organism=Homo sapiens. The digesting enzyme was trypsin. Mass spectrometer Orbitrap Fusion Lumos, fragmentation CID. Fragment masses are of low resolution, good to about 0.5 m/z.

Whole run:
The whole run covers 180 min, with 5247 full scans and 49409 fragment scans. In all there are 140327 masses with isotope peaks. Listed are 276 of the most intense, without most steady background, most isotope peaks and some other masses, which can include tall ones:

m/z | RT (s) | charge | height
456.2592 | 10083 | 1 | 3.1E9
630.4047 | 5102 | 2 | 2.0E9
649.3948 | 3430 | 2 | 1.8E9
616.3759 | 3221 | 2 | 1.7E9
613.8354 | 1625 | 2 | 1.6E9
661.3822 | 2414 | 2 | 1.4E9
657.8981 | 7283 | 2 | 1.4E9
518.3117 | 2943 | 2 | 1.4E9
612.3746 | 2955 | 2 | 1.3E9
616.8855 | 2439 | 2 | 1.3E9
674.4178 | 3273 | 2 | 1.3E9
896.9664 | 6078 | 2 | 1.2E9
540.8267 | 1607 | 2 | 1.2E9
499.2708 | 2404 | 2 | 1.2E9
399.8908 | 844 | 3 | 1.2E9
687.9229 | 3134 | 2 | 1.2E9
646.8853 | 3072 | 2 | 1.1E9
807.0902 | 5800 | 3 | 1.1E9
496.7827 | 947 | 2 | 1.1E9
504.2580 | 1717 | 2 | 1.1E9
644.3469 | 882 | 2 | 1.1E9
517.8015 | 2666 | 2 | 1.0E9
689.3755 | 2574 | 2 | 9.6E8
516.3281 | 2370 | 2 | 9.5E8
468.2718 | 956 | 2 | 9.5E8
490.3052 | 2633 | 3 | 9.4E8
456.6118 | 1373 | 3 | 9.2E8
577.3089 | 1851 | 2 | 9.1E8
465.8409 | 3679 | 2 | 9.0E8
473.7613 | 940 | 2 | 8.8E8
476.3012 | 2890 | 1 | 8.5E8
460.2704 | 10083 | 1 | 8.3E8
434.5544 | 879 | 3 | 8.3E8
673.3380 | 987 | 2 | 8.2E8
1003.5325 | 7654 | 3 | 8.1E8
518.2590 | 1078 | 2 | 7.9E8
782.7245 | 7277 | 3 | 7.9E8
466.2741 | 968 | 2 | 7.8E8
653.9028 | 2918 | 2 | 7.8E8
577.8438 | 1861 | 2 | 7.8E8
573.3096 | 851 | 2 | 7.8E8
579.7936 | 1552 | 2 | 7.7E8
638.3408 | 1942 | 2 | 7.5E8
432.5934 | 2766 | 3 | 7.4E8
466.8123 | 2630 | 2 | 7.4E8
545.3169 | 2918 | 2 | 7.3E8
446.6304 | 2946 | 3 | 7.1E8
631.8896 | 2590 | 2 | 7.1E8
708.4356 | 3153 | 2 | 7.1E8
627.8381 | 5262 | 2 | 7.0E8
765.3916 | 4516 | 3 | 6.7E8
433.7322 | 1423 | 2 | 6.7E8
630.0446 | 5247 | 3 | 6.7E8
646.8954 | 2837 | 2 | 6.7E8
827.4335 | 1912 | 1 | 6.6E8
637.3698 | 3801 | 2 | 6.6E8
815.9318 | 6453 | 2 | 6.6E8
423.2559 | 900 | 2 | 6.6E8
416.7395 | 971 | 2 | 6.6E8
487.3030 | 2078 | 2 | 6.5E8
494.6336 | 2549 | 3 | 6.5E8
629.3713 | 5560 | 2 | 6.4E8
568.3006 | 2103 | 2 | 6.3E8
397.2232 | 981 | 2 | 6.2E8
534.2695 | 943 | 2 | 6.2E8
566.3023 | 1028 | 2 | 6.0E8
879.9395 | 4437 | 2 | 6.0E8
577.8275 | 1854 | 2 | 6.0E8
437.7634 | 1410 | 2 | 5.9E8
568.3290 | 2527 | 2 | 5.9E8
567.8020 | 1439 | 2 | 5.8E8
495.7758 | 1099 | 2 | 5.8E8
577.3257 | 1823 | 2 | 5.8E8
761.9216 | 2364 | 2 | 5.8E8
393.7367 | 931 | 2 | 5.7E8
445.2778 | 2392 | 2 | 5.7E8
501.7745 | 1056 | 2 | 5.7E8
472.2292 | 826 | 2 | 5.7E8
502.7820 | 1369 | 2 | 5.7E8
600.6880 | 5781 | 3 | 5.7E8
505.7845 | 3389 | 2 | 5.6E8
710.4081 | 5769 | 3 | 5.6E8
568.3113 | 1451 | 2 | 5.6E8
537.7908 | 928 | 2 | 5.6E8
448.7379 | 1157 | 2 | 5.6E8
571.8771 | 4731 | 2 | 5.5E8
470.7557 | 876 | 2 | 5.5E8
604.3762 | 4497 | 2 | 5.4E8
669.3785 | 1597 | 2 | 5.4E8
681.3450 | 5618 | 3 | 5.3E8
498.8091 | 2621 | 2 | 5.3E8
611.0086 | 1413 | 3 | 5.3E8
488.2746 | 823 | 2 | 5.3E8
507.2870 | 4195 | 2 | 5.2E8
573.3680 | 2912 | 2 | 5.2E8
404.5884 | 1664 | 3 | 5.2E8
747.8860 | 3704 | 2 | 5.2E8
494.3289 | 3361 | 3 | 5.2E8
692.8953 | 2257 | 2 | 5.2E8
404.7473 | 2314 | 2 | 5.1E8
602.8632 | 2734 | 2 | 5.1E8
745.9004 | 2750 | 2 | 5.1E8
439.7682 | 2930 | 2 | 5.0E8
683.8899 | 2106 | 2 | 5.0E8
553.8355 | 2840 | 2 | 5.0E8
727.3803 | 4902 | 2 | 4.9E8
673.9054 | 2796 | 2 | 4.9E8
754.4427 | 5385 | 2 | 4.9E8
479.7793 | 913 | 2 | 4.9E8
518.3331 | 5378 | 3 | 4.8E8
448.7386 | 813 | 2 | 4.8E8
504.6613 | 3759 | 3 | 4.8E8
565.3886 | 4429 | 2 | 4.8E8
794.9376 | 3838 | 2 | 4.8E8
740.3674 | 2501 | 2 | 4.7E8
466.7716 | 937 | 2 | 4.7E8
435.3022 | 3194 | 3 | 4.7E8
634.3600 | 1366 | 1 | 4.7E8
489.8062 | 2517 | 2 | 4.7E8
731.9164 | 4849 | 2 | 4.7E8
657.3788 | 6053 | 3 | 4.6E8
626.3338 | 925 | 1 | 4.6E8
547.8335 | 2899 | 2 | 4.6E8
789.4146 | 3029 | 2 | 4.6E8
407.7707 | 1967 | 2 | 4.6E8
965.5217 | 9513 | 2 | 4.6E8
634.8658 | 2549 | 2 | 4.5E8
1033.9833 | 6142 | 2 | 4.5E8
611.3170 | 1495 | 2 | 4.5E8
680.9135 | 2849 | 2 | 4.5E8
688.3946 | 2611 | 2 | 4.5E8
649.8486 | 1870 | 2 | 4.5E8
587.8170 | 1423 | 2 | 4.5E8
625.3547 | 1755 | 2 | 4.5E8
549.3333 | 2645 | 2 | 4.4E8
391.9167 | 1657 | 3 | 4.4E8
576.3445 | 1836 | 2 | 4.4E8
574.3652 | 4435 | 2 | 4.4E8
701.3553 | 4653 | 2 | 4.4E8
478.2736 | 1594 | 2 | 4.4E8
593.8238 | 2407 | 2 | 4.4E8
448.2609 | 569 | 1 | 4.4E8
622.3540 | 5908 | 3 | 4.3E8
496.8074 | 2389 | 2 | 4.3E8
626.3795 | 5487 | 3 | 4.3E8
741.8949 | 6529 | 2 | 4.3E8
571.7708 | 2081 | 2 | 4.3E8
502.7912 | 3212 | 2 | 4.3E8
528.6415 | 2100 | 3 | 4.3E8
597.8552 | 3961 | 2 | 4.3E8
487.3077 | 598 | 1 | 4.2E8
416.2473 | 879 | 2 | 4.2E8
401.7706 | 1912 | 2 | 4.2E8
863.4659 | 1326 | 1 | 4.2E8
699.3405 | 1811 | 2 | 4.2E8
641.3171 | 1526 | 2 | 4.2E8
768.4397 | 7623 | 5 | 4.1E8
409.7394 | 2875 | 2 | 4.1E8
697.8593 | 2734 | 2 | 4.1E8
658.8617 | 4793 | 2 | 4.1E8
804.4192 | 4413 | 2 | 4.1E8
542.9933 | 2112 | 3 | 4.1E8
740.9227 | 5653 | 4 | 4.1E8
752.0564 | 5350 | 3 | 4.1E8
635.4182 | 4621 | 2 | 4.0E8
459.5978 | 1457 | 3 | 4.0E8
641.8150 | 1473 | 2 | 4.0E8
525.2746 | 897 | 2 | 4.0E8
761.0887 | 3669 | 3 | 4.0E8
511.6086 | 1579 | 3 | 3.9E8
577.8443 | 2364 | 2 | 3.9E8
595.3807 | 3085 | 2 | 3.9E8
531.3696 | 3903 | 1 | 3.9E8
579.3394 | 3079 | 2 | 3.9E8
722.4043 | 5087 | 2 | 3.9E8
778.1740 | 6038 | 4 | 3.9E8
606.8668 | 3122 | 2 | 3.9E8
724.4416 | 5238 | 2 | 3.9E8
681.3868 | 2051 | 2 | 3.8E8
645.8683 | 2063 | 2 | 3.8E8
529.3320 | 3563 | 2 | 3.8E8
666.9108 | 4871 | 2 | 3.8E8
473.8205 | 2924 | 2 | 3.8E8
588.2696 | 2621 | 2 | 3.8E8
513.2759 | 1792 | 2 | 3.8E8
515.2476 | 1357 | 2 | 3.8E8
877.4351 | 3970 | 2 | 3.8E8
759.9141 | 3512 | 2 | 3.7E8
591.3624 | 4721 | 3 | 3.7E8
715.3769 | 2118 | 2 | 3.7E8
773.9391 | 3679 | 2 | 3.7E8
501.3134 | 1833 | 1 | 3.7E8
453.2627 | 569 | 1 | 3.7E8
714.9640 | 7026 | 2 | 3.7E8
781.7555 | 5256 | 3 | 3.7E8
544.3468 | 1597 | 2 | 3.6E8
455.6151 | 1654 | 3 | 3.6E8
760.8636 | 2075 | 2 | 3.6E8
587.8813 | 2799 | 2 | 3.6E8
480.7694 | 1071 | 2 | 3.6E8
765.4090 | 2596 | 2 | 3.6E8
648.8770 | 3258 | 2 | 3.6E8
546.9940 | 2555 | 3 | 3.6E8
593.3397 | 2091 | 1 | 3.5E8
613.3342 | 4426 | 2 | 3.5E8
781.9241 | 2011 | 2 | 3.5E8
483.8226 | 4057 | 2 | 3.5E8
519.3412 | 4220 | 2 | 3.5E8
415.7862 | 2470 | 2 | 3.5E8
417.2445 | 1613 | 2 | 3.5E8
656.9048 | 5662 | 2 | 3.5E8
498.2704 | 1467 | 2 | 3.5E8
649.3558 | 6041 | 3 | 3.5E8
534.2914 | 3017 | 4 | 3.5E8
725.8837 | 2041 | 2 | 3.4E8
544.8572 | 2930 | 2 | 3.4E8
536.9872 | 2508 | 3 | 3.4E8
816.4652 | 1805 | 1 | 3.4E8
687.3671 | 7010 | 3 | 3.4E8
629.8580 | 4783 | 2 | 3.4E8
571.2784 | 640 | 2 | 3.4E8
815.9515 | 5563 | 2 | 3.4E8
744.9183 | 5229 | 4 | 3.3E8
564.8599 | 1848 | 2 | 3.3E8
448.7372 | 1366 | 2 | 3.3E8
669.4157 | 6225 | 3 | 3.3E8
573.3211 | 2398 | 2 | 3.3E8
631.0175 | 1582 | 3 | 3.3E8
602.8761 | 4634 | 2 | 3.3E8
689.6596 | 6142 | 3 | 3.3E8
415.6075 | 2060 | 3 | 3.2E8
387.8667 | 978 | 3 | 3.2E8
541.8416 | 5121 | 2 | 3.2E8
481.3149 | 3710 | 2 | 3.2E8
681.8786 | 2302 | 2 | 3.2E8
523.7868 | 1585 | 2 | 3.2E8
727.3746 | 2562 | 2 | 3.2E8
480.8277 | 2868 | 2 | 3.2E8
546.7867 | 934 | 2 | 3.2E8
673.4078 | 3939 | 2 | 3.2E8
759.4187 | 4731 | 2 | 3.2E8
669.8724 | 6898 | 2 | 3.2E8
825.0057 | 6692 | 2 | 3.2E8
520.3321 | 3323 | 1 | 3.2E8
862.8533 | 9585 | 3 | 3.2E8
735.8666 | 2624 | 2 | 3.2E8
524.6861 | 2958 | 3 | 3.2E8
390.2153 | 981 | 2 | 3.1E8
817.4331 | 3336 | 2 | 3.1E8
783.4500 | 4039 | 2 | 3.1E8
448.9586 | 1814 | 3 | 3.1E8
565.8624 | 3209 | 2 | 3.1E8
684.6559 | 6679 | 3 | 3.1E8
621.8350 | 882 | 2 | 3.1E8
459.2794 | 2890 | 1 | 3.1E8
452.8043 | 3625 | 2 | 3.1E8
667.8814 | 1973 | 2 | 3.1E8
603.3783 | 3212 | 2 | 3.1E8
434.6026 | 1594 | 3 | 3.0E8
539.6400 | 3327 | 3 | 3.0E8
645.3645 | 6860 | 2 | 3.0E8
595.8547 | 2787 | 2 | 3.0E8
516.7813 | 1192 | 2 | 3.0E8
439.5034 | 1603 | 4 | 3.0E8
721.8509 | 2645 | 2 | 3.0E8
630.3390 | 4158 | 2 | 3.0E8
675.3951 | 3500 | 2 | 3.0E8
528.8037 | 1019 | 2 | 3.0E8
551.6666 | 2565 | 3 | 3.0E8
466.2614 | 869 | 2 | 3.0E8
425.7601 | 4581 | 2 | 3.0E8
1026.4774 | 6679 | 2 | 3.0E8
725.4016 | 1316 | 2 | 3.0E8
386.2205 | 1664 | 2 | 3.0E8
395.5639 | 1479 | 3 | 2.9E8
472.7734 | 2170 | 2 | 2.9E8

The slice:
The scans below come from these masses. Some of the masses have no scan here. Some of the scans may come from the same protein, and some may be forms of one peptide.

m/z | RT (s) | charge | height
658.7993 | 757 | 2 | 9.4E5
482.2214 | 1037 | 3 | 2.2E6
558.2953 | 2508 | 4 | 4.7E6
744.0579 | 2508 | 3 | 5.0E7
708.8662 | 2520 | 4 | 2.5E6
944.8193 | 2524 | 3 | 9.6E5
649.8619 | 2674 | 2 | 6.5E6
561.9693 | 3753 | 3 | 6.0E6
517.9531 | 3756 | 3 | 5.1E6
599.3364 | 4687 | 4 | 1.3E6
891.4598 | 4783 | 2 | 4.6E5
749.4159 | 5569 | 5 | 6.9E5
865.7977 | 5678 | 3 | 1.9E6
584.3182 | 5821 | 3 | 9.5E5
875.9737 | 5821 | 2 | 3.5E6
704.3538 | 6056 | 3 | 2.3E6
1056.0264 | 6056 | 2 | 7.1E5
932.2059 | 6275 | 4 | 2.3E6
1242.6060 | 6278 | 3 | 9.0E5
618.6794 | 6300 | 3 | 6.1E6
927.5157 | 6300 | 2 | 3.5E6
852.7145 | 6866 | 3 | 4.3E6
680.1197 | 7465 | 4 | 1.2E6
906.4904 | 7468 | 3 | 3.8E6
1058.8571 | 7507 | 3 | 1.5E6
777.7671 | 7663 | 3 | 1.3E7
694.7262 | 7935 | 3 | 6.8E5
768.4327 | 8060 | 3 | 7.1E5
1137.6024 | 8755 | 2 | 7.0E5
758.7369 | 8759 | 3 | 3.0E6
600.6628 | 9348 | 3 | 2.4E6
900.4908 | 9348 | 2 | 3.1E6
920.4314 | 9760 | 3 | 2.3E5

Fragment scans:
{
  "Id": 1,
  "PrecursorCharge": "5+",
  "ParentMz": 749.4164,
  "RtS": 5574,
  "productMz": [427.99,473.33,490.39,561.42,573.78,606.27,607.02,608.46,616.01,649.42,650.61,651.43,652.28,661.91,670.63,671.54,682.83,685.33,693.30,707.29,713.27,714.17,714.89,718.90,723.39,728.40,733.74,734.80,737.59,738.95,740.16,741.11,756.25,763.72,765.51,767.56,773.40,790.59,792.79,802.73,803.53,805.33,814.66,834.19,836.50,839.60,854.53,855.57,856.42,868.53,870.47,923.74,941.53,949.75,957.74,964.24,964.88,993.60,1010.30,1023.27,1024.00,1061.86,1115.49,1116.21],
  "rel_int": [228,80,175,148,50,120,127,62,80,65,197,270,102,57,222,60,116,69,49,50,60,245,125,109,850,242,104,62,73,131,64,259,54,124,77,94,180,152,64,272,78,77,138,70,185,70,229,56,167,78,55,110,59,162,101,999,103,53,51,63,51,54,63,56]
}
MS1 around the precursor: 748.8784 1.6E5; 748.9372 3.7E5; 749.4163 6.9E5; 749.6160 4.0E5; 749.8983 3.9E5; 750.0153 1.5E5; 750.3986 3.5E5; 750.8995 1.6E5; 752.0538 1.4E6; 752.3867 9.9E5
Assignment: [TMT6plex]-C[Carbamidomethyl]FNPPPK[TMT6plex]PEPFQFGQSSQK[TMT6plex]PPVAGGK[TMT6plex] 99%
Explained peaks: 964.24: b19+++; 651.43: b3; 714.17: y10++; 854.53: y7; 427.99: y7++; 670.63: y9++; 650.61: b7++; 836.50: y7-H2O; 490.39: y3; 949.75: b12++; 561.42: y4; 763.72: b9++; 923.74: y14++; 652.28: b3 iso1; 473.33: y3-NH3; 855.57: y7 iso1

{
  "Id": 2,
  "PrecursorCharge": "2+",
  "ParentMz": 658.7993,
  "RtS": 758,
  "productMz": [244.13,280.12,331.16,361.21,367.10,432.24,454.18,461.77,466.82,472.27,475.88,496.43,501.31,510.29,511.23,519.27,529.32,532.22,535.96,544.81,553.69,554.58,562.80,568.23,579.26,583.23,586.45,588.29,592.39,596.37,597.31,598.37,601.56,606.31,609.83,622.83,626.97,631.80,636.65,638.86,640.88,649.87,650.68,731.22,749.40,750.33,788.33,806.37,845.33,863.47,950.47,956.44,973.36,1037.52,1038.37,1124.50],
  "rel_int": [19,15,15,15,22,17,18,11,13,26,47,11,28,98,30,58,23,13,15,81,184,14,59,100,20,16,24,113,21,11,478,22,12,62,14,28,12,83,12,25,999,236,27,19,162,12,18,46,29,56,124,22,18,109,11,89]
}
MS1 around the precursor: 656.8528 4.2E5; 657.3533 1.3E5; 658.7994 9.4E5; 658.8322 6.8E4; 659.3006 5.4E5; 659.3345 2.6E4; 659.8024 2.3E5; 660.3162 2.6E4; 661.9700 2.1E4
Assignment: [TMT6plex]-NQGGYGGSSSSS 99%
Explained peaks: 649.87: p-H2O++; 749.40: b5; 950.47: b8; 1037.52: b9; 568.23: y7; 1124.50: b10; 863.47: b7; 806.37: b6; 501.31: a3; 472.27: b2; 586.45: b4; 529.32: b3; 956.44: y11-NH3; 367.10: y4; 280.12: y3; 750.33: b5 iso1; 1038.37: b9 iso1

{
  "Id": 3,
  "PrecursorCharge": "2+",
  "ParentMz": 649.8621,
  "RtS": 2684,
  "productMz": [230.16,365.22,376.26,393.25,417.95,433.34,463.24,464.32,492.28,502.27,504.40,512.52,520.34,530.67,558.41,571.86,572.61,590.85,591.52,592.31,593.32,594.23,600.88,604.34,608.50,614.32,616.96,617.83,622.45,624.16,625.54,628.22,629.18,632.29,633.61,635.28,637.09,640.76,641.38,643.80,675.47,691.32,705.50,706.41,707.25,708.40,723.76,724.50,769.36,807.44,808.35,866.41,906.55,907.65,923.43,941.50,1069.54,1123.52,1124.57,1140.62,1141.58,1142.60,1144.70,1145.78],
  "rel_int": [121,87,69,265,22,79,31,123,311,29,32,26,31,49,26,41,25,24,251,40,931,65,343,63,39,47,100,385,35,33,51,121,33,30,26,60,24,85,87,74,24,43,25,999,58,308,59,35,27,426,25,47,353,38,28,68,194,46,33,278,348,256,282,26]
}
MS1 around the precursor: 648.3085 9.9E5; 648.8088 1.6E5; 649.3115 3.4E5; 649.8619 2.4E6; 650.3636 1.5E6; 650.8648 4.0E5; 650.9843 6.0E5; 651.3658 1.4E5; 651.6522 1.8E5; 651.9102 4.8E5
Assignment: [TMT6plex]-YVVDC[Carbamidomethyl]GK[TMT6plex] 99%
Explained peaks: 706.41: b4; 593.32: y3; 807.44: y5; 906.55: y6; 492.28: b2; 708.40: y4; 393.25: b1; 591.52: b3; 464.32: a2; 365.22: a1; 640.76: p-H2O++; 433.34: y2; 376.26: y1; 594.23: y3 iso1; 707.25: b4 iso1; 866.41: b5; 691.32: y4-NH3; 907.65: y6 iso1; 923.43: b6; 808.35: y5 iso1

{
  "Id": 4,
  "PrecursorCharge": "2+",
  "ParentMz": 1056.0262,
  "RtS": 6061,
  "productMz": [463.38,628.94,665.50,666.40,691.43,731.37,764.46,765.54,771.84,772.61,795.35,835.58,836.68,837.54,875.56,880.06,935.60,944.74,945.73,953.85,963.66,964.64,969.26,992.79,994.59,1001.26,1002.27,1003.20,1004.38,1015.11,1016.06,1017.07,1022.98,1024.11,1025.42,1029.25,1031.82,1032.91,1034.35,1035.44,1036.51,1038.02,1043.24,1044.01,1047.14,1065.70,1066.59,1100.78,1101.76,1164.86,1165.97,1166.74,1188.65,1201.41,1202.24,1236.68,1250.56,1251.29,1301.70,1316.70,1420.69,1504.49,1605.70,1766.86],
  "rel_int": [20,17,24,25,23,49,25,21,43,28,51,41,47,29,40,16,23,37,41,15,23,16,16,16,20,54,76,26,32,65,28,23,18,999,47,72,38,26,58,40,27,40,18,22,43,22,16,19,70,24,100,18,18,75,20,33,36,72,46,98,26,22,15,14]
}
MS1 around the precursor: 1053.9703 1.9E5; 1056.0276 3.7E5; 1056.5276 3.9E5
Assignment: [TMT6plex]-DTM[Oxidation]SDQALEALSASLGTR 90%
Explained peaks: 1316.70: y13; 795.35: b5; 1047.14: p-H2O++; 875.56: y9; 1236.68: b9; 1420.69: b11; 691.43: y7; 994.59: b7

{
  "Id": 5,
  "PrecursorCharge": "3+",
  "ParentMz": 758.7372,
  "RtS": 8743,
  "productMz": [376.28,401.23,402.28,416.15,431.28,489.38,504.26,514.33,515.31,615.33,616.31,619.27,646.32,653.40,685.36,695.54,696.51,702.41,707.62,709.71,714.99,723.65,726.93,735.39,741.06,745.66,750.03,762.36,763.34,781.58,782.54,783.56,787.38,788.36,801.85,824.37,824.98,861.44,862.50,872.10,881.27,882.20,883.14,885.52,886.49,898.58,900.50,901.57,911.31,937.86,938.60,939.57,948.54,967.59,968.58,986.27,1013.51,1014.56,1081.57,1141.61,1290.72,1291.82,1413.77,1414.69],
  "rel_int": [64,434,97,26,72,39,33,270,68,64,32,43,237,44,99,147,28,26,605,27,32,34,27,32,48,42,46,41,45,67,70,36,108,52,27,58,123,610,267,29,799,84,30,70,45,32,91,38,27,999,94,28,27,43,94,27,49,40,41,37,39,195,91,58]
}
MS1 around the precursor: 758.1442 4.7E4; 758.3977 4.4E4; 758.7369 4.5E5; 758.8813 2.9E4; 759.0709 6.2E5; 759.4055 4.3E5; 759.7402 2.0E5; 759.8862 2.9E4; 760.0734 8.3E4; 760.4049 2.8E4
Assignment: [TMT6plex]-GQEAFVPGFNIEELLPER 90%
Explained peaks: 937.86: b15++; 881.27: b14++; 861.44: b6; 707.62: y12++; 401.23: y3; 514.33: y4; 862.50: b6 iso1; 695.54: b11++; 402.28: y3 iso1; 1413.77: y12; 885.52: y7; 515.31: y4 iso1; 615.33: b4; 1414.69: y12 iso1; 886.49: y7 iso1; 762.36: b5; 616.31: b4 iso1

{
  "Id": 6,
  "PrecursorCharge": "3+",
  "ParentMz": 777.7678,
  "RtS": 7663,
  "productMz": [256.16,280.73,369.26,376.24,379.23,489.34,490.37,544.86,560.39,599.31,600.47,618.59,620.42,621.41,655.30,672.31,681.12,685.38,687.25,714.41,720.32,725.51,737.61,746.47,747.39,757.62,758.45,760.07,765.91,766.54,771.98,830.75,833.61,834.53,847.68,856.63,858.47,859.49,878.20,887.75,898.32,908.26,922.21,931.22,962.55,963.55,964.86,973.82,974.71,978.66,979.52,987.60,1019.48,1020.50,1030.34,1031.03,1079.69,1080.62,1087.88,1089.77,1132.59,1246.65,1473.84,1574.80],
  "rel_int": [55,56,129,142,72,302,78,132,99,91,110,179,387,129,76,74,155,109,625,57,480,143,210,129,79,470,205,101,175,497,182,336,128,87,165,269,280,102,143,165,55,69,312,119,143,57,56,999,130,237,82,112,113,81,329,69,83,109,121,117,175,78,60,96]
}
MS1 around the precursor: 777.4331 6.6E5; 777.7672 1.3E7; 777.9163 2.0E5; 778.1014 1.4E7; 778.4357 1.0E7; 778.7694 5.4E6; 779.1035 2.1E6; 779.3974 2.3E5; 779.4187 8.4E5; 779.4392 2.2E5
Assignment: [TMT6plex]-QIGAFSEGINNLTHMLK[TMT6plex] 99%
Explained peaks: 757.62: y4; 620.42: y3; 922.21: b15++; 489.34: y2; 858.47: y5; 856.63: b14++; 978.66: b16++ or y16-H2O++; 737.61: b12++; 758.45: y4 iso1; 771.98: p-H2O+++; 1132.59: b9; 847.68: b14-H2O++; 681.12: b11++; 962.55: b7; 376.24: y1; 621.41: y3 iso1; 746.47: b5; 833.61: b6; 931.22: y15++; 1019.48: b8; 987.60: y16++; 600.47: y8++; 685.38: y10++; 859.49: y5 iso1; 1574.80: b13; 599.31: b4; 834.53: b6 iso1; 1020.50: b8 iso1; 747.39: b5 iso1; 1246.65: b10; 490.37: y2 iso1; 379.23: y4++; 1473.84: b12; 963.55: b7 iso1

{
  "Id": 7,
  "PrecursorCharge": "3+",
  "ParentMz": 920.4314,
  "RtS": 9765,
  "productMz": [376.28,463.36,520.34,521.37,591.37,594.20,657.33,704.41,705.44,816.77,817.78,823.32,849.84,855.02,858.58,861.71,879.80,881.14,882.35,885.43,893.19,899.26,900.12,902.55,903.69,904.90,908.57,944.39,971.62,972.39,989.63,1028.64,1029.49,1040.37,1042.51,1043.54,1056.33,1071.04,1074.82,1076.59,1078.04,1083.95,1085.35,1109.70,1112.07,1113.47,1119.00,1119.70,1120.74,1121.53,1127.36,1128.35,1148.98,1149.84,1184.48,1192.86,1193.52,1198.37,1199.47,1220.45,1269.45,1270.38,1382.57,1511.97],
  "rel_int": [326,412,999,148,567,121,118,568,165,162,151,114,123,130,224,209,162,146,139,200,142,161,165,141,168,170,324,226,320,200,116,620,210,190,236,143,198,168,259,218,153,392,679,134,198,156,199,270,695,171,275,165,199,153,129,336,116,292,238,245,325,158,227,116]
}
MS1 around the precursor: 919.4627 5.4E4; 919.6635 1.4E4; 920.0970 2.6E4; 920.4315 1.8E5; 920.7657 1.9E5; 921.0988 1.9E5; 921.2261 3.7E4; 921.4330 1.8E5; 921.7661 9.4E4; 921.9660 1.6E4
Assignment: [Acetyl]-MM[Oxidation]SDASDM[Oxidation]LAAALEQMDGIIAGSK[TMT6plex] 45%; [Acetyl]-M[Oxidation]MSDASDM[Oxidation]LAAALEQMDGIIAGSK[TMT6plex] 45%; [Acetyl]-M[Oxidation]M[Oxidation]SDASDMLAAALEQMDGIIAGSK[TMT6plex] 5%
Positional isomers that this scan does not fully resolve.
Explained peaks for the leading candidate: 520.34: y3; 1120.74: y9 or b21++; 1085.35: b20++; 1028.64: b19++; 704.41: y5; 591.37: y4; 463.36: y2; 1083.95: y19++; 1192.86: b23++; 376.28: y1; 1269.45: b12; 971.62: y8-H2O or b18++; 1198.37: b11; 1127.36: b10; 1220.45: y22++; 1199.47: b11 iso1; 1382.57: b13; 1119.00: y20++; 1148.98: b22++; 1056.33: b9; 1040.37: y18++; 900.12: y16-H2O++; 1128.35: b10 iso1; 705.44: y5 iso1; 1270.38: b12 iso1; 521.37: y3 iso1; 594.20: b5; 989.63: y8

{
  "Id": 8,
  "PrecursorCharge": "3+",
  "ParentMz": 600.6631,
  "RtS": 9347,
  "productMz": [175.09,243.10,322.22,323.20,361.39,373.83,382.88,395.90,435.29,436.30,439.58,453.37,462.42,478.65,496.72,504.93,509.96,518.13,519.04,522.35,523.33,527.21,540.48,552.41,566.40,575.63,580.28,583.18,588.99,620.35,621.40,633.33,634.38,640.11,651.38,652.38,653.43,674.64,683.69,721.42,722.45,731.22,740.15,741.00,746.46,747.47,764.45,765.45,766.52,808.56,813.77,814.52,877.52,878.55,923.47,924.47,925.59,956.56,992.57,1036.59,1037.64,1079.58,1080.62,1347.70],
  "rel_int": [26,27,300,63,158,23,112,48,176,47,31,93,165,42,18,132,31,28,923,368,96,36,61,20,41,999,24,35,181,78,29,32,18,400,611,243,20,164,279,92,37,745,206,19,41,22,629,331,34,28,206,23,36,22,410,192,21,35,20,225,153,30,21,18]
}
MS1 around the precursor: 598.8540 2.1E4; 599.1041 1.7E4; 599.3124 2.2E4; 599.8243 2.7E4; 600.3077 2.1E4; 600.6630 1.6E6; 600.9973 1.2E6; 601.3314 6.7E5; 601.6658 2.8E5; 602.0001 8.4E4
Assignment: [TMT6plex]-YNLTSDIIESIFR 99%
Explained peaks: 575.63: b8++; 519.04: b7++; 731.22: b11-H2O++; 764.45: y6; 651.38: y5; 923.47: b6; 640.11: b9++; 522.35: y4; 765.45: y6 iso1; 322.22: y2; 683.69: b10++; 652.38: y5 iso1; 1036.59: b7; 813.77: b12++; 740.15: b11++; 924.47: b6 iso1; 435.29: y3; 462.42: b6++; 674.64: b10-H2O++; 361.39: b4++; 1037.64: b7 iso1; 382.88: y6++; 523.33: y4 iso1; 453.37: b6-H2O++; 721.42: b4; 620.35: b3; 540.48: y9++; 436.30: y3 iso1; 566.40: b8-H2O++; 746.46: y6-H2O; 722.45: b4 iso1; 877.52: y7; 633.33: y5-H2O; 439.58: y7++; 509.96: b7-H2O++; 1079.58: y9; 621.40: b3 iso1; 808.56: b5; 175.09: y1; 373.83: y6-H2O++; 878.55: y7 iso1; 1080.62: y9 iso1; 992.57: y8; 1347.70: b10-H2O

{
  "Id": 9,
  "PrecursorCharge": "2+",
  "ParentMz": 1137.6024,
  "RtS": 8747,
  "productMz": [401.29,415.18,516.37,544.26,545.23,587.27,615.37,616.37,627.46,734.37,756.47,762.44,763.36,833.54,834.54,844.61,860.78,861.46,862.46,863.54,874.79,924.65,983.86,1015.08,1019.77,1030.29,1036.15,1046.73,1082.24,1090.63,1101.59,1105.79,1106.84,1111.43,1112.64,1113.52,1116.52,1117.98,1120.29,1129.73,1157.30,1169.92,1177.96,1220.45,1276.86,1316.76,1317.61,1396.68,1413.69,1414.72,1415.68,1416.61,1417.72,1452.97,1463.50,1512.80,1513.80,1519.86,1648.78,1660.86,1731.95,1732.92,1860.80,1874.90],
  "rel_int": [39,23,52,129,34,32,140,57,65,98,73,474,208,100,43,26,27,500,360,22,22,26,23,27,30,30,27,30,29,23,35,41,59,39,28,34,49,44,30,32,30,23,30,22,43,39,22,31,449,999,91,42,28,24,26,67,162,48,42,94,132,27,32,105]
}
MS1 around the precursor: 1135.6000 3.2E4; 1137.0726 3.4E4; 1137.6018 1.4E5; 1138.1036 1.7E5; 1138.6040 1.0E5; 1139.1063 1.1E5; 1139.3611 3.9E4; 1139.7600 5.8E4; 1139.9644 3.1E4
The same neutral mass as scan 5, in a different charge state and at about the same time. The peaks in common include scan 5's b4, b5, b6, y3 and y12.
Assignment: [TMT6plex]-GQEAFVPGFNIEELLPER 99%
Explained peaks: 861.46: b6; 762.44: b5; 1413.69: y12; 763.36: b5 iso1; 615.37: b4; 544.26: b3; 833.54: a6; 734.37: a5; 756.47: y6; 1512.80: y13; 627.46: y5; 616.37: b4 iso1; 516.37: a3; 1316.76: y11; 401.29: y3; 545.23: b3 iso1; 587.27: a4; 1396.68: y12-NH3; 844.61: b6-NH3; 415.18: b2; 1317.61: y11 iso1

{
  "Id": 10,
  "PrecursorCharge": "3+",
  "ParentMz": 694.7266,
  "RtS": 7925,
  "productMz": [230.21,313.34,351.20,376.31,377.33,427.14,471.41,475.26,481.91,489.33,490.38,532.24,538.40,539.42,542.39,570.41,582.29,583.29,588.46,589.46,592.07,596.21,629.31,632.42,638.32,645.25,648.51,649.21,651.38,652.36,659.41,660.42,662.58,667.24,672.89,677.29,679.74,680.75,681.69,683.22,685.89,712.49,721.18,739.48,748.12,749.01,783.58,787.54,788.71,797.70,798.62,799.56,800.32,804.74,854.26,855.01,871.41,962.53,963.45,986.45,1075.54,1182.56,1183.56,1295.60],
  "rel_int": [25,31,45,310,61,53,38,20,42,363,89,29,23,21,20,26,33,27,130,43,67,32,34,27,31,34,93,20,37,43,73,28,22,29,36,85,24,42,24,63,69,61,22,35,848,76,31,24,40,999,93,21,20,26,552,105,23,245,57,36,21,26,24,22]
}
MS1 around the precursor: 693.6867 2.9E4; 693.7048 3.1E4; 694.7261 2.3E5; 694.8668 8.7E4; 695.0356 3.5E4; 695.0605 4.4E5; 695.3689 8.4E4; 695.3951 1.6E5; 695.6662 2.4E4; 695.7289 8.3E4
Assignment: [TMT6plex]-DGGPWEDPVLQAVLK[TMT6plex] 90%
Explained peaks: 797.70: b13++; 748.12: b12++; 854.26: b14++; 489.33: y2; 376.31: y1; 588.46: y3; 648.51: b10++; 490.38: y2 iso1; 659.41: y4; 712.49: b11++; 377.33: y1 iso1; 589.46: y3 iso1; 471.41: y2-H2O; 986.45: b7; 660.42: y4 iso1; 1182.56: b9; 570.41: y3-H2O; 787.54: y5; 1183.56: b9 iso1; 871.41: b6; 1295.60: b10

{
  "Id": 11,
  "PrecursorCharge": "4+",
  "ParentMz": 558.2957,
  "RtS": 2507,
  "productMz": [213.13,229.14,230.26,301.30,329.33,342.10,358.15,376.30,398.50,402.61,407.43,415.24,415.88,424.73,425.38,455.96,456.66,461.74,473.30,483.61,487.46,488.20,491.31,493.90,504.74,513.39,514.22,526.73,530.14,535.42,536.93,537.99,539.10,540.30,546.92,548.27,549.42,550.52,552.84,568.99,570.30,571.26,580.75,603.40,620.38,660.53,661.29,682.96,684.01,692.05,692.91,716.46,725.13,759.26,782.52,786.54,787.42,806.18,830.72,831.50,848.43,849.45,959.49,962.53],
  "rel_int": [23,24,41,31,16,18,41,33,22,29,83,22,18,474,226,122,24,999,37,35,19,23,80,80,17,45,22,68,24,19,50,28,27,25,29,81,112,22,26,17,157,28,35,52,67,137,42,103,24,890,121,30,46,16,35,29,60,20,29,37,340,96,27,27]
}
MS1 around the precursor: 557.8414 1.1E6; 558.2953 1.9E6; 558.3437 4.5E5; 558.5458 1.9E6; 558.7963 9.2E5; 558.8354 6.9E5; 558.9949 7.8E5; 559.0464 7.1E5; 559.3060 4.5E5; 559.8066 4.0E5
Assignment: [TMT6plex]-QPDPDENK[TMT6plex]PMEDK[TMT6plex] 99%
Explained peaks: 692.05: b8++; 424.73: y5++; 848.43: y5; 570.30: b3; 660.53: y7++; 682.96: b8-H2O++; 849.45: y5 iso1; 491.31: y2; 620.38: y3; 725.13: y8++; 358.15: b1; 473.30: y2-H2O; 376.30: y1; 571.26: b3 iso1

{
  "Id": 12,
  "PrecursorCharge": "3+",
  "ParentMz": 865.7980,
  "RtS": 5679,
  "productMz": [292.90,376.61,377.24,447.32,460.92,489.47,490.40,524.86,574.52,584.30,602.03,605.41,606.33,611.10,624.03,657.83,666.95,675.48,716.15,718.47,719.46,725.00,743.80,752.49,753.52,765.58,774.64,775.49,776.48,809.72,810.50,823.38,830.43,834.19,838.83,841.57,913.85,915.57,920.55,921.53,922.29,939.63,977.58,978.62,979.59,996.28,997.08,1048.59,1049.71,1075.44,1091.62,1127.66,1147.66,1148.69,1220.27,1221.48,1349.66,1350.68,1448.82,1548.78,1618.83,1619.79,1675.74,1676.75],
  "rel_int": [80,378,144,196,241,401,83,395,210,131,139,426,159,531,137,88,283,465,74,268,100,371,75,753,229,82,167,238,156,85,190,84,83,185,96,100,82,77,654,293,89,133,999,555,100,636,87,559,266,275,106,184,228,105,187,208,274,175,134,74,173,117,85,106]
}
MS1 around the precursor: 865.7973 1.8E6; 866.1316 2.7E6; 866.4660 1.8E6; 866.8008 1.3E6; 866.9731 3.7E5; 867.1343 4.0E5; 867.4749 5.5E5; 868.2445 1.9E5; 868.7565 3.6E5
Assignment: [TMT6plex]-IFDLGSDNEEVVAGPAPAHAK[TMT6plex] 99%
Explained peaks: 977.58: y8 or b7; 752.49: y5; 920.55: y7; 996.28: y18++; 1048.59: y9; 611.10: b9++; 675.48: b10++; 605.41: b3; 489.47: y8++ or b7++; 524.86: y9++; 725.00: b11++; 921.53: y7 iso1; 1075.44: b19++; 1349.66: b10; 718.47: b4; 1049.71: y9 iso1; 460.92: y7++; 775.49: b5; 753.52: y5 iso1; 1147.66: y10; 574.52: y10++; 447.32: y2; 1350.68: b10 iso1; 1618.83: b13 or y14; 774.64: b12++; 606.33: b3 iso1; 624.03: y11++; 1448.82: b11; 939.63: y17++; 584.30: y3; 1091.62: b8; 1676.75: b14 iso1; 1148.69: y10 iso1; 719.46: b4 iso1; 838.83: b14++; 1675.74: b14; 823.38: y6; 765.58: b12-H2O++; 292.90: y3++; 743.80: y13-H2O++; 716.15: b11-H2O++

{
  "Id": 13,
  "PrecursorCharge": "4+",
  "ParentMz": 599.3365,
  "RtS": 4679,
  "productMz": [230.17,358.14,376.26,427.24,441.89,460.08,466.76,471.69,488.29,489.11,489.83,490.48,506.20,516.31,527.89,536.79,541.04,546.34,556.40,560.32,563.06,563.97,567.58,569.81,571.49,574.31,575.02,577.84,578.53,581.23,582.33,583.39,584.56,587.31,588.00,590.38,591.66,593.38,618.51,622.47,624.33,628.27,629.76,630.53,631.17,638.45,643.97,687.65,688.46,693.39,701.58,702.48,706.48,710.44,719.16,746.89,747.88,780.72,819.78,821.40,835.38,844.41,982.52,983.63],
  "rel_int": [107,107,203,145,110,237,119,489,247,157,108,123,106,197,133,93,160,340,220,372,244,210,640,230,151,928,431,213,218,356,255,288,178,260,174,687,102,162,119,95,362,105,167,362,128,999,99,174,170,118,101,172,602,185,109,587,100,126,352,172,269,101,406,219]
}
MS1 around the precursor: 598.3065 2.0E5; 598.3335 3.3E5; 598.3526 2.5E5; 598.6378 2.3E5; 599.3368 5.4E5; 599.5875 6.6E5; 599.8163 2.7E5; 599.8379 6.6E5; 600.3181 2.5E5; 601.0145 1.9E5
Assignment: [TMT6plex]-VTEEFFHQGDIEK[TMT6plex]K[TMT6plex] 99%
Explained peaks: 638.45: y7++; 574.31: y6++; 471.69: y8+++; 982.52: b6; 560.32: b7++; 624.33: b8++; 835.38: b5; 983.63: b6 iso1; 376.26: y1; 710.44: b10++; 780.72: y9++

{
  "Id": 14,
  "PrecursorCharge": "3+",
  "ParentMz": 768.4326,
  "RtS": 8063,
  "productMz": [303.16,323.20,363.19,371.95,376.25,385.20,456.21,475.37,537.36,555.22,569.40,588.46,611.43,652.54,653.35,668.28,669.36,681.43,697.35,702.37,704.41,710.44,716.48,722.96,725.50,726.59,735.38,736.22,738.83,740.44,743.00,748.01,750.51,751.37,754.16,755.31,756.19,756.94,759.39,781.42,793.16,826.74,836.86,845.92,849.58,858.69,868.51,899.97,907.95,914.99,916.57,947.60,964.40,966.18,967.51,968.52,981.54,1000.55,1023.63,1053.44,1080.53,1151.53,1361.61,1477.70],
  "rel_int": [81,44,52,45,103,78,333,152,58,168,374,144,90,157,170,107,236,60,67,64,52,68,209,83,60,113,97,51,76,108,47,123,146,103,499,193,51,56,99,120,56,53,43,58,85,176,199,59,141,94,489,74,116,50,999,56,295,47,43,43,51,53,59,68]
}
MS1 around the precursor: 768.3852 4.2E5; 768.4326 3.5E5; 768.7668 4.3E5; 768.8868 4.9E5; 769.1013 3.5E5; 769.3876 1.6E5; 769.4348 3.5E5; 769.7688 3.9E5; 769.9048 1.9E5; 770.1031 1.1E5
Assignment: [TMT6plex]-FNVETM[Oxidation]AQLLNIPPNK[TMT6plex] 40%
Explained peaks: 967.51: b6; 754.16: b11++; 569.40: y8++ or y3-H2O; 456.21: y6++; 669.36: y10++; 907.95: b14++; 964.40: y15++ or b15++; 376.25: y1; 702.37: b4-NH3; 793.16: y12++; 968.52: b6 iso1

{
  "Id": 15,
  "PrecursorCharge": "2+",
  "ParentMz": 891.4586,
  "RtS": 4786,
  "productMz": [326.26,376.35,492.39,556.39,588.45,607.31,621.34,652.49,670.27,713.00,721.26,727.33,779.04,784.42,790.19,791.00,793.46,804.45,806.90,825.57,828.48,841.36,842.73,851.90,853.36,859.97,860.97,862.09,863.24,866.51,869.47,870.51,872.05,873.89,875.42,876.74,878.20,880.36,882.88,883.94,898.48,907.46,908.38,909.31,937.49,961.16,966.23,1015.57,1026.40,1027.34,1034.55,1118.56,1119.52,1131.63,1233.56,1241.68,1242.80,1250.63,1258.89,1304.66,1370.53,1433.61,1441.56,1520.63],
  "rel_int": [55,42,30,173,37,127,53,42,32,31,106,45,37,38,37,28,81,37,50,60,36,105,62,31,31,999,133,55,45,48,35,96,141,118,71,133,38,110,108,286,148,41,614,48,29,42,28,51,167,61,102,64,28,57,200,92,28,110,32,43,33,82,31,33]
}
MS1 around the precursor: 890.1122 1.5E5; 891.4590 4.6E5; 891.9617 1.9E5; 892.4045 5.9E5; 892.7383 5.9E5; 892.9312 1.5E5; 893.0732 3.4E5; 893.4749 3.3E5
Assignment: no peptide assigned

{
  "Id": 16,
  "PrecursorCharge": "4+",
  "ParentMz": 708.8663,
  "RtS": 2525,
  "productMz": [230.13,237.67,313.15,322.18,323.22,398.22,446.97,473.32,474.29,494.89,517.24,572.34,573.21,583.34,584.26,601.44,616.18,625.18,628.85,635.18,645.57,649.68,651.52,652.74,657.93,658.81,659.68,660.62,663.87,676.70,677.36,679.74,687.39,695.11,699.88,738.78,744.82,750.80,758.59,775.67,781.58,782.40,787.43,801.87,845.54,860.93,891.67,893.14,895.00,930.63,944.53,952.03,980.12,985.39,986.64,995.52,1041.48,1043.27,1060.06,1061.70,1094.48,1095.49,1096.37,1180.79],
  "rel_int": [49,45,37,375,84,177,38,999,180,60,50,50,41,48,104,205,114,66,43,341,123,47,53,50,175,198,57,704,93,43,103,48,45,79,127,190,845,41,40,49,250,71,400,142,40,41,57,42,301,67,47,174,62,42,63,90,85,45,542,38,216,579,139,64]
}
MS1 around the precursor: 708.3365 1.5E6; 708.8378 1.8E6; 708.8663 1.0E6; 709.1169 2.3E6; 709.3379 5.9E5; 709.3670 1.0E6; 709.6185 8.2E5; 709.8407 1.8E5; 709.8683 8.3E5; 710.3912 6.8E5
Assignment: [TMT6plex]-K[TMT6plex]DENESSAPADGEGGSELQPK[TMT6plex] 99%
Explained peaks: 473.32: y2; 744.82: b10++; 660.62: b8++; 1060.06: b17++; 895.00: b13++; 601.44: y3; 474.29: y2 iso1; 952.03: b15++; 801.87: b11++; 699.88: y12-H2O++ or b9-H2O++; 616.18: y10++; 584.26: y3-NH3; 995.52: b16++; 930.63: y6; 1180.79: b19++; 583.34: y3-H2O; 944.53: y17++

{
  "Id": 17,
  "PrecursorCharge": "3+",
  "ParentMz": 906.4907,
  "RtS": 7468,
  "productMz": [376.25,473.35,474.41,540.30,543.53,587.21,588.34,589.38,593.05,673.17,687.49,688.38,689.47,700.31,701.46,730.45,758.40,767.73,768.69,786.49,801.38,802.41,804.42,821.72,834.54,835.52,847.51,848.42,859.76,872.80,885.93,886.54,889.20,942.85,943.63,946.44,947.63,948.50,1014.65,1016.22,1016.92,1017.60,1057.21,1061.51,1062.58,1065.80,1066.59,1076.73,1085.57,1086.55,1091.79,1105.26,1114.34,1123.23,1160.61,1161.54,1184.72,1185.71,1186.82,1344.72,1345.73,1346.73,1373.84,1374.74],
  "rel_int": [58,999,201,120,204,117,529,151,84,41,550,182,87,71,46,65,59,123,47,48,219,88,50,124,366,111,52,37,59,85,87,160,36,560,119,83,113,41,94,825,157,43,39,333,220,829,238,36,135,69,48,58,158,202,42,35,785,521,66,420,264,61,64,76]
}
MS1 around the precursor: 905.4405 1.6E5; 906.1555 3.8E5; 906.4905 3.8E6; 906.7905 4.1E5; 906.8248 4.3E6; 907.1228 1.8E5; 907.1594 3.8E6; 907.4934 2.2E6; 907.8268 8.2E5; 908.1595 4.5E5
Assignment: [TMT6plex]-GQLTTAVNAVC[Carbamidomethyl]PEAELFVDPK[TMT6plex] 99%
Explained peaks: 473.35: y2; 1065.80: b18++; 1016.22: b17++; 1184.72: b10; 942.85: b16++; 687.49: y4 or y10++; 588.34: y3; 1185.71: b10 iso1; 1344.72: b11; 834.54: y5; 1345.73: b11 iso1; 801.38: b6; 543.53: b9++; 1123.23: b19++; 474.41: y2 iso1; 1114.34: b19-H2O++; 589.38: y3 iso1; 1085.57: b9; 821.72: b14++; 767.73: y11++; 947.63: y6; 835.52: y5 iso1; 1014.65: b8; 802.41: b6 iso1; 885.93: b15++; 593.05: b10++; 730.45: b5; 1373.84: y10; 758.40: y11-H2O++; 376.25: y1; 948.50: y6 iso1; 1076.73: y7

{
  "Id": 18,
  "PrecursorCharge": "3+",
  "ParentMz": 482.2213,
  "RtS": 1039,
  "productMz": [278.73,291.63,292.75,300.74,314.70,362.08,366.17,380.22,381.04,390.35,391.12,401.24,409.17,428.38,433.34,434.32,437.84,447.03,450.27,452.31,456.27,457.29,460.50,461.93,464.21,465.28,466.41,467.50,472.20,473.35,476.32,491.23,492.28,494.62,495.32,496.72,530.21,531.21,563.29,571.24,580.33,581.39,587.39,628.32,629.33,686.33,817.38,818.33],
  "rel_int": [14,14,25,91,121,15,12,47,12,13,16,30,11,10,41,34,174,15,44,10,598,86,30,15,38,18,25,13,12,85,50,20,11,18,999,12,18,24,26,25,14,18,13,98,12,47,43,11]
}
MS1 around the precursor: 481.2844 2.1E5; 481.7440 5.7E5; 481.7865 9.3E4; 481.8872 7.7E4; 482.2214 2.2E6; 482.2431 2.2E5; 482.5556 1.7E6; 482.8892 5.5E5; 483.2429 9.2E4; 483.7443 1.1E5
Assignment: [TMT6plex]-C[Carbamidomethyl]THMDDPSPR 99%
Explained peaks: 495.32: b6++; 456.27: y4; 437.84: b5++; 314.70: b3++; 628.32: b3; 457.29: y4 iso1; 473.35: b2-H2O; 476.32: p-H2O+++; 686.33: y6; 380.22: b4++; 817.38: y7; 571.24: y5; 491.23: b2; 629.33: b3 iso1; 818.33: y7 iso1

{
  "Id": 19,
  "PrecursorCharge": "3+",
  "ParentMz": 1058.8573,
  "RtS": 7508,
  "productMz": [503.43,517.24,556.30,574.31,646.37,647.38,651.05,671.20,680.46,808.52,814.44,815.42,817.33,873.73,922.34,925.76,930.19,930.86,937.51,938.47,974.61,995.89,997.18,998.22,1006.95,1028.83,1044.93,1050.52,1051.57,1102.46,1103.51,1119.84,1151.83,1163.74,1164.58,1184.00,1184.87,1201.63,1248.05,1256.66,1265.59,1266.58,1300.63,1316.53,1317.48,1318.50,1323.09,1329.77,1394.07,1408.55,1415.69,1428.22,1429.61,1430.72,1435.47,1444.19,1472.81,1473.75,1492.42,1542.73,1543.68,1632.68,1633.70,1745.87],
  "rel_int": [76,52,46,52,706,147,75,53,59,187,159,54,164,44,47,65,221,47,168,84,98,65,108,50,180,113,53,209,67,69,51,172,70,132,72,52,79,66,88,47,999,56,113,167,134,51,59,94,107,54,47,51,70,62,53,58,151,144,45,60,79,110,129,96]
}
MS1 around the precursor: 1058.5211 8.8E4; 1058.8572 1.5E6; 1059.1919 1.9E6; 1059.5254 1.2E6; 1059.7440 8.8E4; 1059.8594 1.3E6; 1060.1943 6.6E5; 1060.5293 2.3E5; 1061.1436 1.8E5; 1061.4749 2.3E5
Assignment: [TMT6plex]-MGLDPAC[Carbamidomethyl]QVDIIC[Carbamidomethyl]GDHLLEQYQTLR 99%
Explained peaks: 1265.59: y21++; 646.37: b4; 930.19: y15++; 1050.52: y8; 808.52: y6; 1006.95: b16++; 1119.84: b18++; 937.51: y7; 1316.53: b10; 817.33: y13++; 814.44: b6; 1472.81: y12; 647.38: b4 iso1; 1473.75: y12 iso1; 1317.48: b10 iso1; 1163.74: y9; 1633.70: y13 iso1; 1300.63: y10; 1632.68: y13; 1394.07: b22++; 974.61: b7; 1745.87: y14; 1329.77: b21++; 1248.05: b20++; 938.47: y7 iso1; 503.43: a3; 651.05: y10++; 1164.58: y9 iso1; 1429.61: b11; 1102.46: b8; 1051.57: y8 iso1; 1201.63: b9; 1430.72: b11 iso1; 1542.73: b12; 680.46: y5; 1444.19: b23++; 815.42: b6 iso1; 517.24: y4; 1184.00: b19++; 1103.51: b8 iso1; 1415.69: y11; 873.73: y14++

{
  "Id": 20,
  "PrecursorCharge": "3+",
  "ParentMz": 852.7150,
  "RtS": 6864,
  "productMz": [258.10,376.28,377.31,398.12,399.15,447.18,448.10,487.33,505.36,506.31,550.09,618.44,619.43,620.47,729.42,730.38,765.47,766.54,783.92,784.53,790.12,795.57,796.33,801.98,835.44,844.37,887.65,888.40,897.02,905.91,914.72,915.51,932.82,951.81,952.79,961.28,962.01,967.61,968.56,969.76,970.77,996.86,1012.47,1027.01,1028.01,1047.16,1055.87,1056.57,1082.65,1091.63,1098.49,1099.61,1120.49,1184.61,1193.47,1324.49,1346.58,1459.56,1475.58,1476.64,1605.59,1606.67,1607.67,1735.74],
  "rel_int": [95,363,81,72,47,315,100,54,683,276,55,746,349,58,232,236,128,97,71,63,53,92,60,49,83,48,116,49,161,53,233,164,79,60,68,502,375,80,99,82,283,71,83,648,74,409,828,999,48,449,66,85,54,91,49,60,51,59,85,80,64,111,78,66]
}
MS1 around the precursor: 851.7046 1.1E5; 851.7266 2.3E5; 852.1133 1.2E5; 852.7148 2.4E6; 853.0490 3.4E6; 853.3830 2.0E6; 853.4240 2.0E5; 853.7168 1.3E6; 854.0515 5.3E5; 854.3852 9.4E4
Assignment: [Acetyl]-M[Oxidation]EQPGQDPTSDDVMDSFLEK[TMT6plex] 90%
Explained peaks: 1055.87: y17++; 618.44: y3; 505.36: y2; 376.28: y1; 619.43: y3 iso1; 447.18: b3; 506.31: y2 iso1; 914.72: y14++; 729.42: b6; 765.47: y4; 887.65: b16-H2O++; 448.10: b3 iso1; 795.57: b14++; 835.44: y5-NH3; 377.31: y1 iso1; 967.61: y6; 1098.49: y7; 550.09: y7++; 487.33: y2-H2O; 844.37: b7

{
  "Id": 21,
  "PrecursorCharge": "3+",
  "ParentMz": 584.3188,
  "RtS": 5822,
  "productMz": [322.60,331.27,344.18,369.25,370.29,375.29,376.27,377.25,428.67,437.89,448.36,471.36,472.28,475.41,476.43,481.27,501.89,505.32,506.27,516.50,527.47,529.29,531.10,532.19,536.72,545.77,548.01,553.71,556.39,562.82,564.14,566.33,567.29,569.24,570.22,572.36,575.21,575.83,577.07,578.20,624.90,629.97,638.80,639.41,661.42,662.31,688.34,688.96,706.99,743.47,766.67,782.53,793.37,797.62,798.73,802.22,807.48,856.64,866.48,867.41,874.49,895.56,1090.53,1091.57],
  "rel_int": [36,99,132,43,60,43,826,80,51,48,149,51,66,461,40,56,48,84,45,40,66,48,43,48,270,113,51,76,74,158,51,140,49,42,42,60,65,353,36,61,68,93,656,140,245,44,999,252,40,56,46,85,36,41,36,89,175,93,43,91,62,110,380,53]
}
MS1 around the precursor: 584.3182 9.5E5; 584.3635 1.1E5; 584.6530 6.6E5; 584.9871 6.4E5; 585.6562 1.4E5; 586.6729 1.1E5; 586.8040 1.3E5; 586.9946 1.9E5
Assignment: [TMT6plex]-WTVEESEWVK[TMT6plex] 90%
Explained peaks: 688.34: b9++; 376.27: y1; 638.80: b8++; 475.41: y2; 1090.53: b7; 536.72: b7-H2O++; 661.42: y3; 545.77: b7++; 331.27: y3++; 629.97: b8-H2O++; 377.25: y1 iso1; 874.49: b5; 481.27: b6++; 1091.57: b7 iso1; 437.89: b5++; 662.31: y3 iso1; 476.43: y2 iso1

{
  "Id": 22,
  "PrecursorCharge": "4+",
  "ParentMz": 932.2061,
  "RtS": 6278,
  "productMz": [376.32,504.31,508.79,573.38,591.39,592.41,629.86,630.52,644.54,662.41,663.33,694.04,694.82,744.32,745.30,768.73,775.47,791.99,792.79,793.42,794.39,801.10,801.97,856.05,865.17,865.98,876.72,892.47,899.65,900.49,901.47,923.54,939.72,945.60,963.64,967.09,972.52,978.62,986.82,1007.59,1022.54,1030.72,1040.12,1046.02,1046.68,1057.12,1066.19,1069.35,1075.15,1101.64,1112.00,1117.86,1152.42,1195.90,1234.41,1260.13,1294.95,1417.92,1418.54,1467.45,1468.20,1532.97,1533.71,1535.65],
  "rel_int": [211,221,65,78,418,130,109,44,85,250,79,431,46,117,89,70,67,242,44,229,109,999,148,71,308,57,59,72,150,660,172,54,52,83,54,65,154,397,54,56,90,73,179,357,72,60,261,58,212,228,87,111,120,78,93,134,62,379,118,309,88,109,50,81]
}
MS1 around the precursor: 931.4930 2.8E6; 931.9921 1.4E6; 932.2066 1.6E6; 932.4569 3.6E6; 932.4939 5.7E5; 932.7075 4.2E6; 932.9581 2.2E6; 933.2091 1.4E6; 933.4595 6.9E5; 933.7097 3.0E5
Assignment: [TMT6plex]-DRPSESDELQTIQEDSAATSESLDVMASQK[TMT6plex] 99%
Explained peaks: 801.10: b12++; 694.04: b10++; 591.39: y3; 1417.92: b24++; 1467.45: b25++; 865.17: b13++; 1066.19: b17++; 662.41: y4; 793.42: y5; 1101.64: b18++; 504.31: y2; 376.32: y1; 1260.13: b21++; 592.41: y3 iso1; 1152.42: b19++; 744.32: b11++; 629.86: b9++; 794.39: y5 iso1; 1532.97: b26++; 663.33: y4 iso1; 1030.72: b16++; 892.47: y6; 775.47: y5-H2O; 508.79: b7++; 1057.12: b17-H2O++; 1007.59: y7

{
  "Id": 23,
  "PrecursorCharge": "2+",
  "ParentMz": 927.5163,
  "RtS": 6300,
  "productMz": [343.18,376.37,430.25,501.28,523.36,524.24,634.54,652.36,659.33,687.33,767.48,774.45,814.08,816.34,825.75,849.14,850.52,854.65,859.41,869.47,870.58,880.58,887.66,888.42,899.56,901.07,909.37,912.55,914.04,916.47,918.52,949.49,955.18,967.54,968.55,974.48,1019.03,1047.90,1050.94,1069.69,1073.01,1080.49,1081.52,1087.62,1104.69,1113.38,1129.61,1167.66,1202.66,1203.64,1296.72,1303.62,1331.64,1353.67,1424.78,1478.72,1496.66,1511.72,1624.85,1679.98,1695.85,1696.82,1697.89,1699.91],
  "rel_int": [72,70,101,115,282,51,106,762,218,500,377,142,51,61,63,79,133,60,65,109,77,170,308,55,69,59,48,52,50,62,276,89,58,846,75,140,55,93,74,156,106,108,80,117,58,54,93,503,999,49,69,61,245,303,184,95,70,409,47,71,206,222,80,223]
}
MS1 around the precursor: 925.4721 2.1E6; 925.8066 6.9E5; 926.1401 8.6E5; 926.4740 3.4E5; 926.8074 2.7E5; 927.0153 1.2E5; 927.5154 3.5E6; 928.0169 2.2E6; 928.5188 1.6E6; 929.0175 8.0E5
Assignment: [TMT6plex]-LSAGESISLDEFK[TMT6plex] 99%
Explained peaks: 1202.66: b10; 967.54: y6; 652.36: y3; 1167.66: y8; 687.33: b5; 1511.72: y12; 767.48: y4; 887.66: b7; 1353.67: y10; 523.36: y2; 918.52: p-H2O++; 1331.64: b11; 659.33: a5; 1424.78: y11; 880.58: y5; 1069.69: b9-H2O; 774.45: b6; 974.48: b8; 1087.62: b9; 501.28: b3; 869.47: b7-H2O; 1080.49: y7; 634.54: y3-H2O; 430.25: b2; 1478.72: b12; 949.49: y6-H2O; 1081.52: y7 iso1; 870.58: b7-H2O iso1; 968.55: y6 iso1; 343.18: b1; 376.37: y1; 1296.72: y9; 1303.62: a11; 524.24: y2 iso1; 1203.64: b10 iso1

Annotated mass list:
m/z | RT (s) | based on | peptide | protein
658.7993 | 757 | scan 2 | [TMT6plex]-NQGGYGGSSSSS | HNRNPA1 (or a close relative)
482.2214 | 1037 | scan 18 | [TMT6plex]-C[Carbamidomethyl]THMDDPSPR | CA12
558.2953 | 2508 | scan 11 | [TMT6plex]-QPDPDENK[TMT6plex]PMEDK[TMT6plex] | CAST
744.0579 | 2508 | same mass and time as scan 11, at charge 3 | [TMT6plex]-QPDPDENK[TMT6plex]PMEDK[TMT6plex] | CAST
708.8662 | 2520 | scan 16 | [TMT6plex]-K[TMT6plex]DENESSAPADGEGGSELQPK[TMT6plex] | TERF2
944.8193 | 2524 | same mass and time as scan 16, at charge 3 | [TMT6plex]-K[TMT6plex]DENESSAPADGEGGSELQPK[TMT6plex] | TERF2
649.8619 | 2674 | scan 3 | [TMT6plex]-YVVDC[Carbamidomethyl]GK[TMT6plex] | DHX37
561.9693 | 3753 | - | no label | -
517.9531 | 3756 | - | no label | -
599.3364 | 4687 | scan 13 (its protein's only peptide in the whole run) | [TMT6plex]-VTEEFFHQGDIEK[TMT6plex]K[TMT6plex] | PDE7A (rests on one peptide)
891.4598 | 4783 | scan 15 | no label | -
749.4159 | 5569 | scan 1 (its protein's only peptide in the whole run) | [TMT6plex]-C[Carbamidomethyl]FNPPPK[TMT6plex]PEPFQFGQSSQK[TMT6plex]PPVAGGK[TMT6plex] | PHAX (rests on one peptide)
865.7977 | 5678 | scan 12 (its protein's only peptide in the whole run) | [TMT6plex]-IFDLGSDNEEVVAGPAPAHAK[TMT6plex] | FBXW5 (rests on one peptide)
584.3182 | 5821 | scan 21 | [TMT6plex]-WTVEESEWVK[TMT6plex] | TERF2
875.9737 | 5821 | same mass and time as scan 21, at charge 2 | [TMT6plex]-WTVEESEWVK[TMT6plex] | TERF2
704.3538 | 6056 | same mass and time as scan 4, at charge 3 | [TMT6plex]-DTM[Oxidation]SDQALEALSASLGTR | CAST
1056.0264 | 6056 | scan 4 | [TMT6plex]-DTM[Oxidation]SDQALEALSASLGTR | CAST
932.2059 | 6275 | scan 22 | [TMT6plex]-DRPSESDELQTIQEDSAATSESLDVMASQK[TMT6plex] | MBP
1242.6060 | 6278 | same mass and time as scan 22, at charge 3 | [TMT6plex]-DRPSESDELQTIQEDSAATSESLDVMASQK[TMT6plex] | MBP
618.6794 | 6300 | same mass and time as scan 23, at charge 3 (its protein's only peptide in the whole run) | [TMT6plex]-LSAGESISLDEFK[TMT6plex] | MICU2 (rests on one peptide)
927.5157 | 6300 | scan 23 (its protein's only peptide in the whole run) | [TMT6plex]-LSAGESISLDEFK[TMT6plex] | MICU2 (rests on one peptide)
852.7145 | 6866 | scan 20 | [Acetyl]-M[Oxidation]EQPGQDPTSDDVMDSFLEK[TMT6plex] | TTC4
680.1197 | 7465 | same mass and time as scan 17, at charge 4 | [TMT6plex]-GQLTTAVNAVC[Carbamidomethyl]PEAELFVDPK[TMT6plex] | DHX37
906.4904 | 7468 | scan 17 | [TMT6plex]-GQLTTAVNAVC[Carbamidomethyl]PEAELFVDPK[TMT6plex] | DHX37
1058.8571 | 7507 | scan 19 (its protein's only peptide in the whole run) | [TMT6plex]-MGLDPAC[Carbamidomethyl]QVDIIC[Carbamidomethyl]GDHLLEQYQTLR | PCGF6 (rests on one peptide)
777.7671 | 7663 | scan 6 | [TMT6plex]-QIGAFSEGINNLTHMLK[TMT6plex] | PPFIBP1
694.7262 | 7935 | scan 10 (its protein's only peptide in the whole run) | [TMT6plex]-DGGPWEDPVLQAVLK[TMT6plex] | ZNF654 (rests on one peptide)
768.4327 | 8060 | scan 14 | [TMT6plex]-FNVETM[Oxidation]AQLLNIPPNK[TMT6plex] (only a guess) | PPFIBP1, if the peptide is right
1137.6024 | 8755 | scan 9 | [TMT6plex]-GQEAFVPGFNIEELLPER | CA12
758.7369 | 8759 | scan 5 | [TMT6plex]-GQEAFVPGFNIEELLPER | CA12
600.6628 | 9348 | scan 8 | [TMT6plex]-YNLTSDIIESIFR | GTF2H1
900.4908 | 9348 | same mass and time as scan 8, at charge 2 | [TMT6plex]-YNLTSDIIESIFR | GTF2H1
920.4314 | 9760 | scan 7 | [Acetyl]-MM[Oxidation]SDASDM[Oxidation]LAAALEQMDGIIAGSK[TMT6plex] (site uncertain) | PPFIBP1

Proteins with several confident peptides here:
- Scans 3 and 17: 2 peptides of Probable ATP-dependent RNA helicase DHX37 (DHX37, Q8IY37). These scans cover residues 634-640 and 893-913 of its 1157 residues.
- Scans 4 and 11: 2 peptides of Calpastatin (CAST, P20810). These scans cover residues 284-301 and 582-594 of its 708 residues.
- Scans 5, 9 and 18: 2 peptides of Carbonic anhydrase 12 (CA12, O43570). These scans cover residues 197-214 and 259-268 of its 354 residues.
- Scans 6 and 7: 2 peptides of Liprin-beta-1 (PPFIBP1, Q86W92). These scans cover residues 1-24 and 971-987 of its 1011 residues. Scan 14 may belong here too.
- Scans 16 and 21: 2 peptides of Telomeric repeat-binding factor 2 (TERF2, Q15554). These scans cover residues 375-395 and 492-501 of its 542 residues.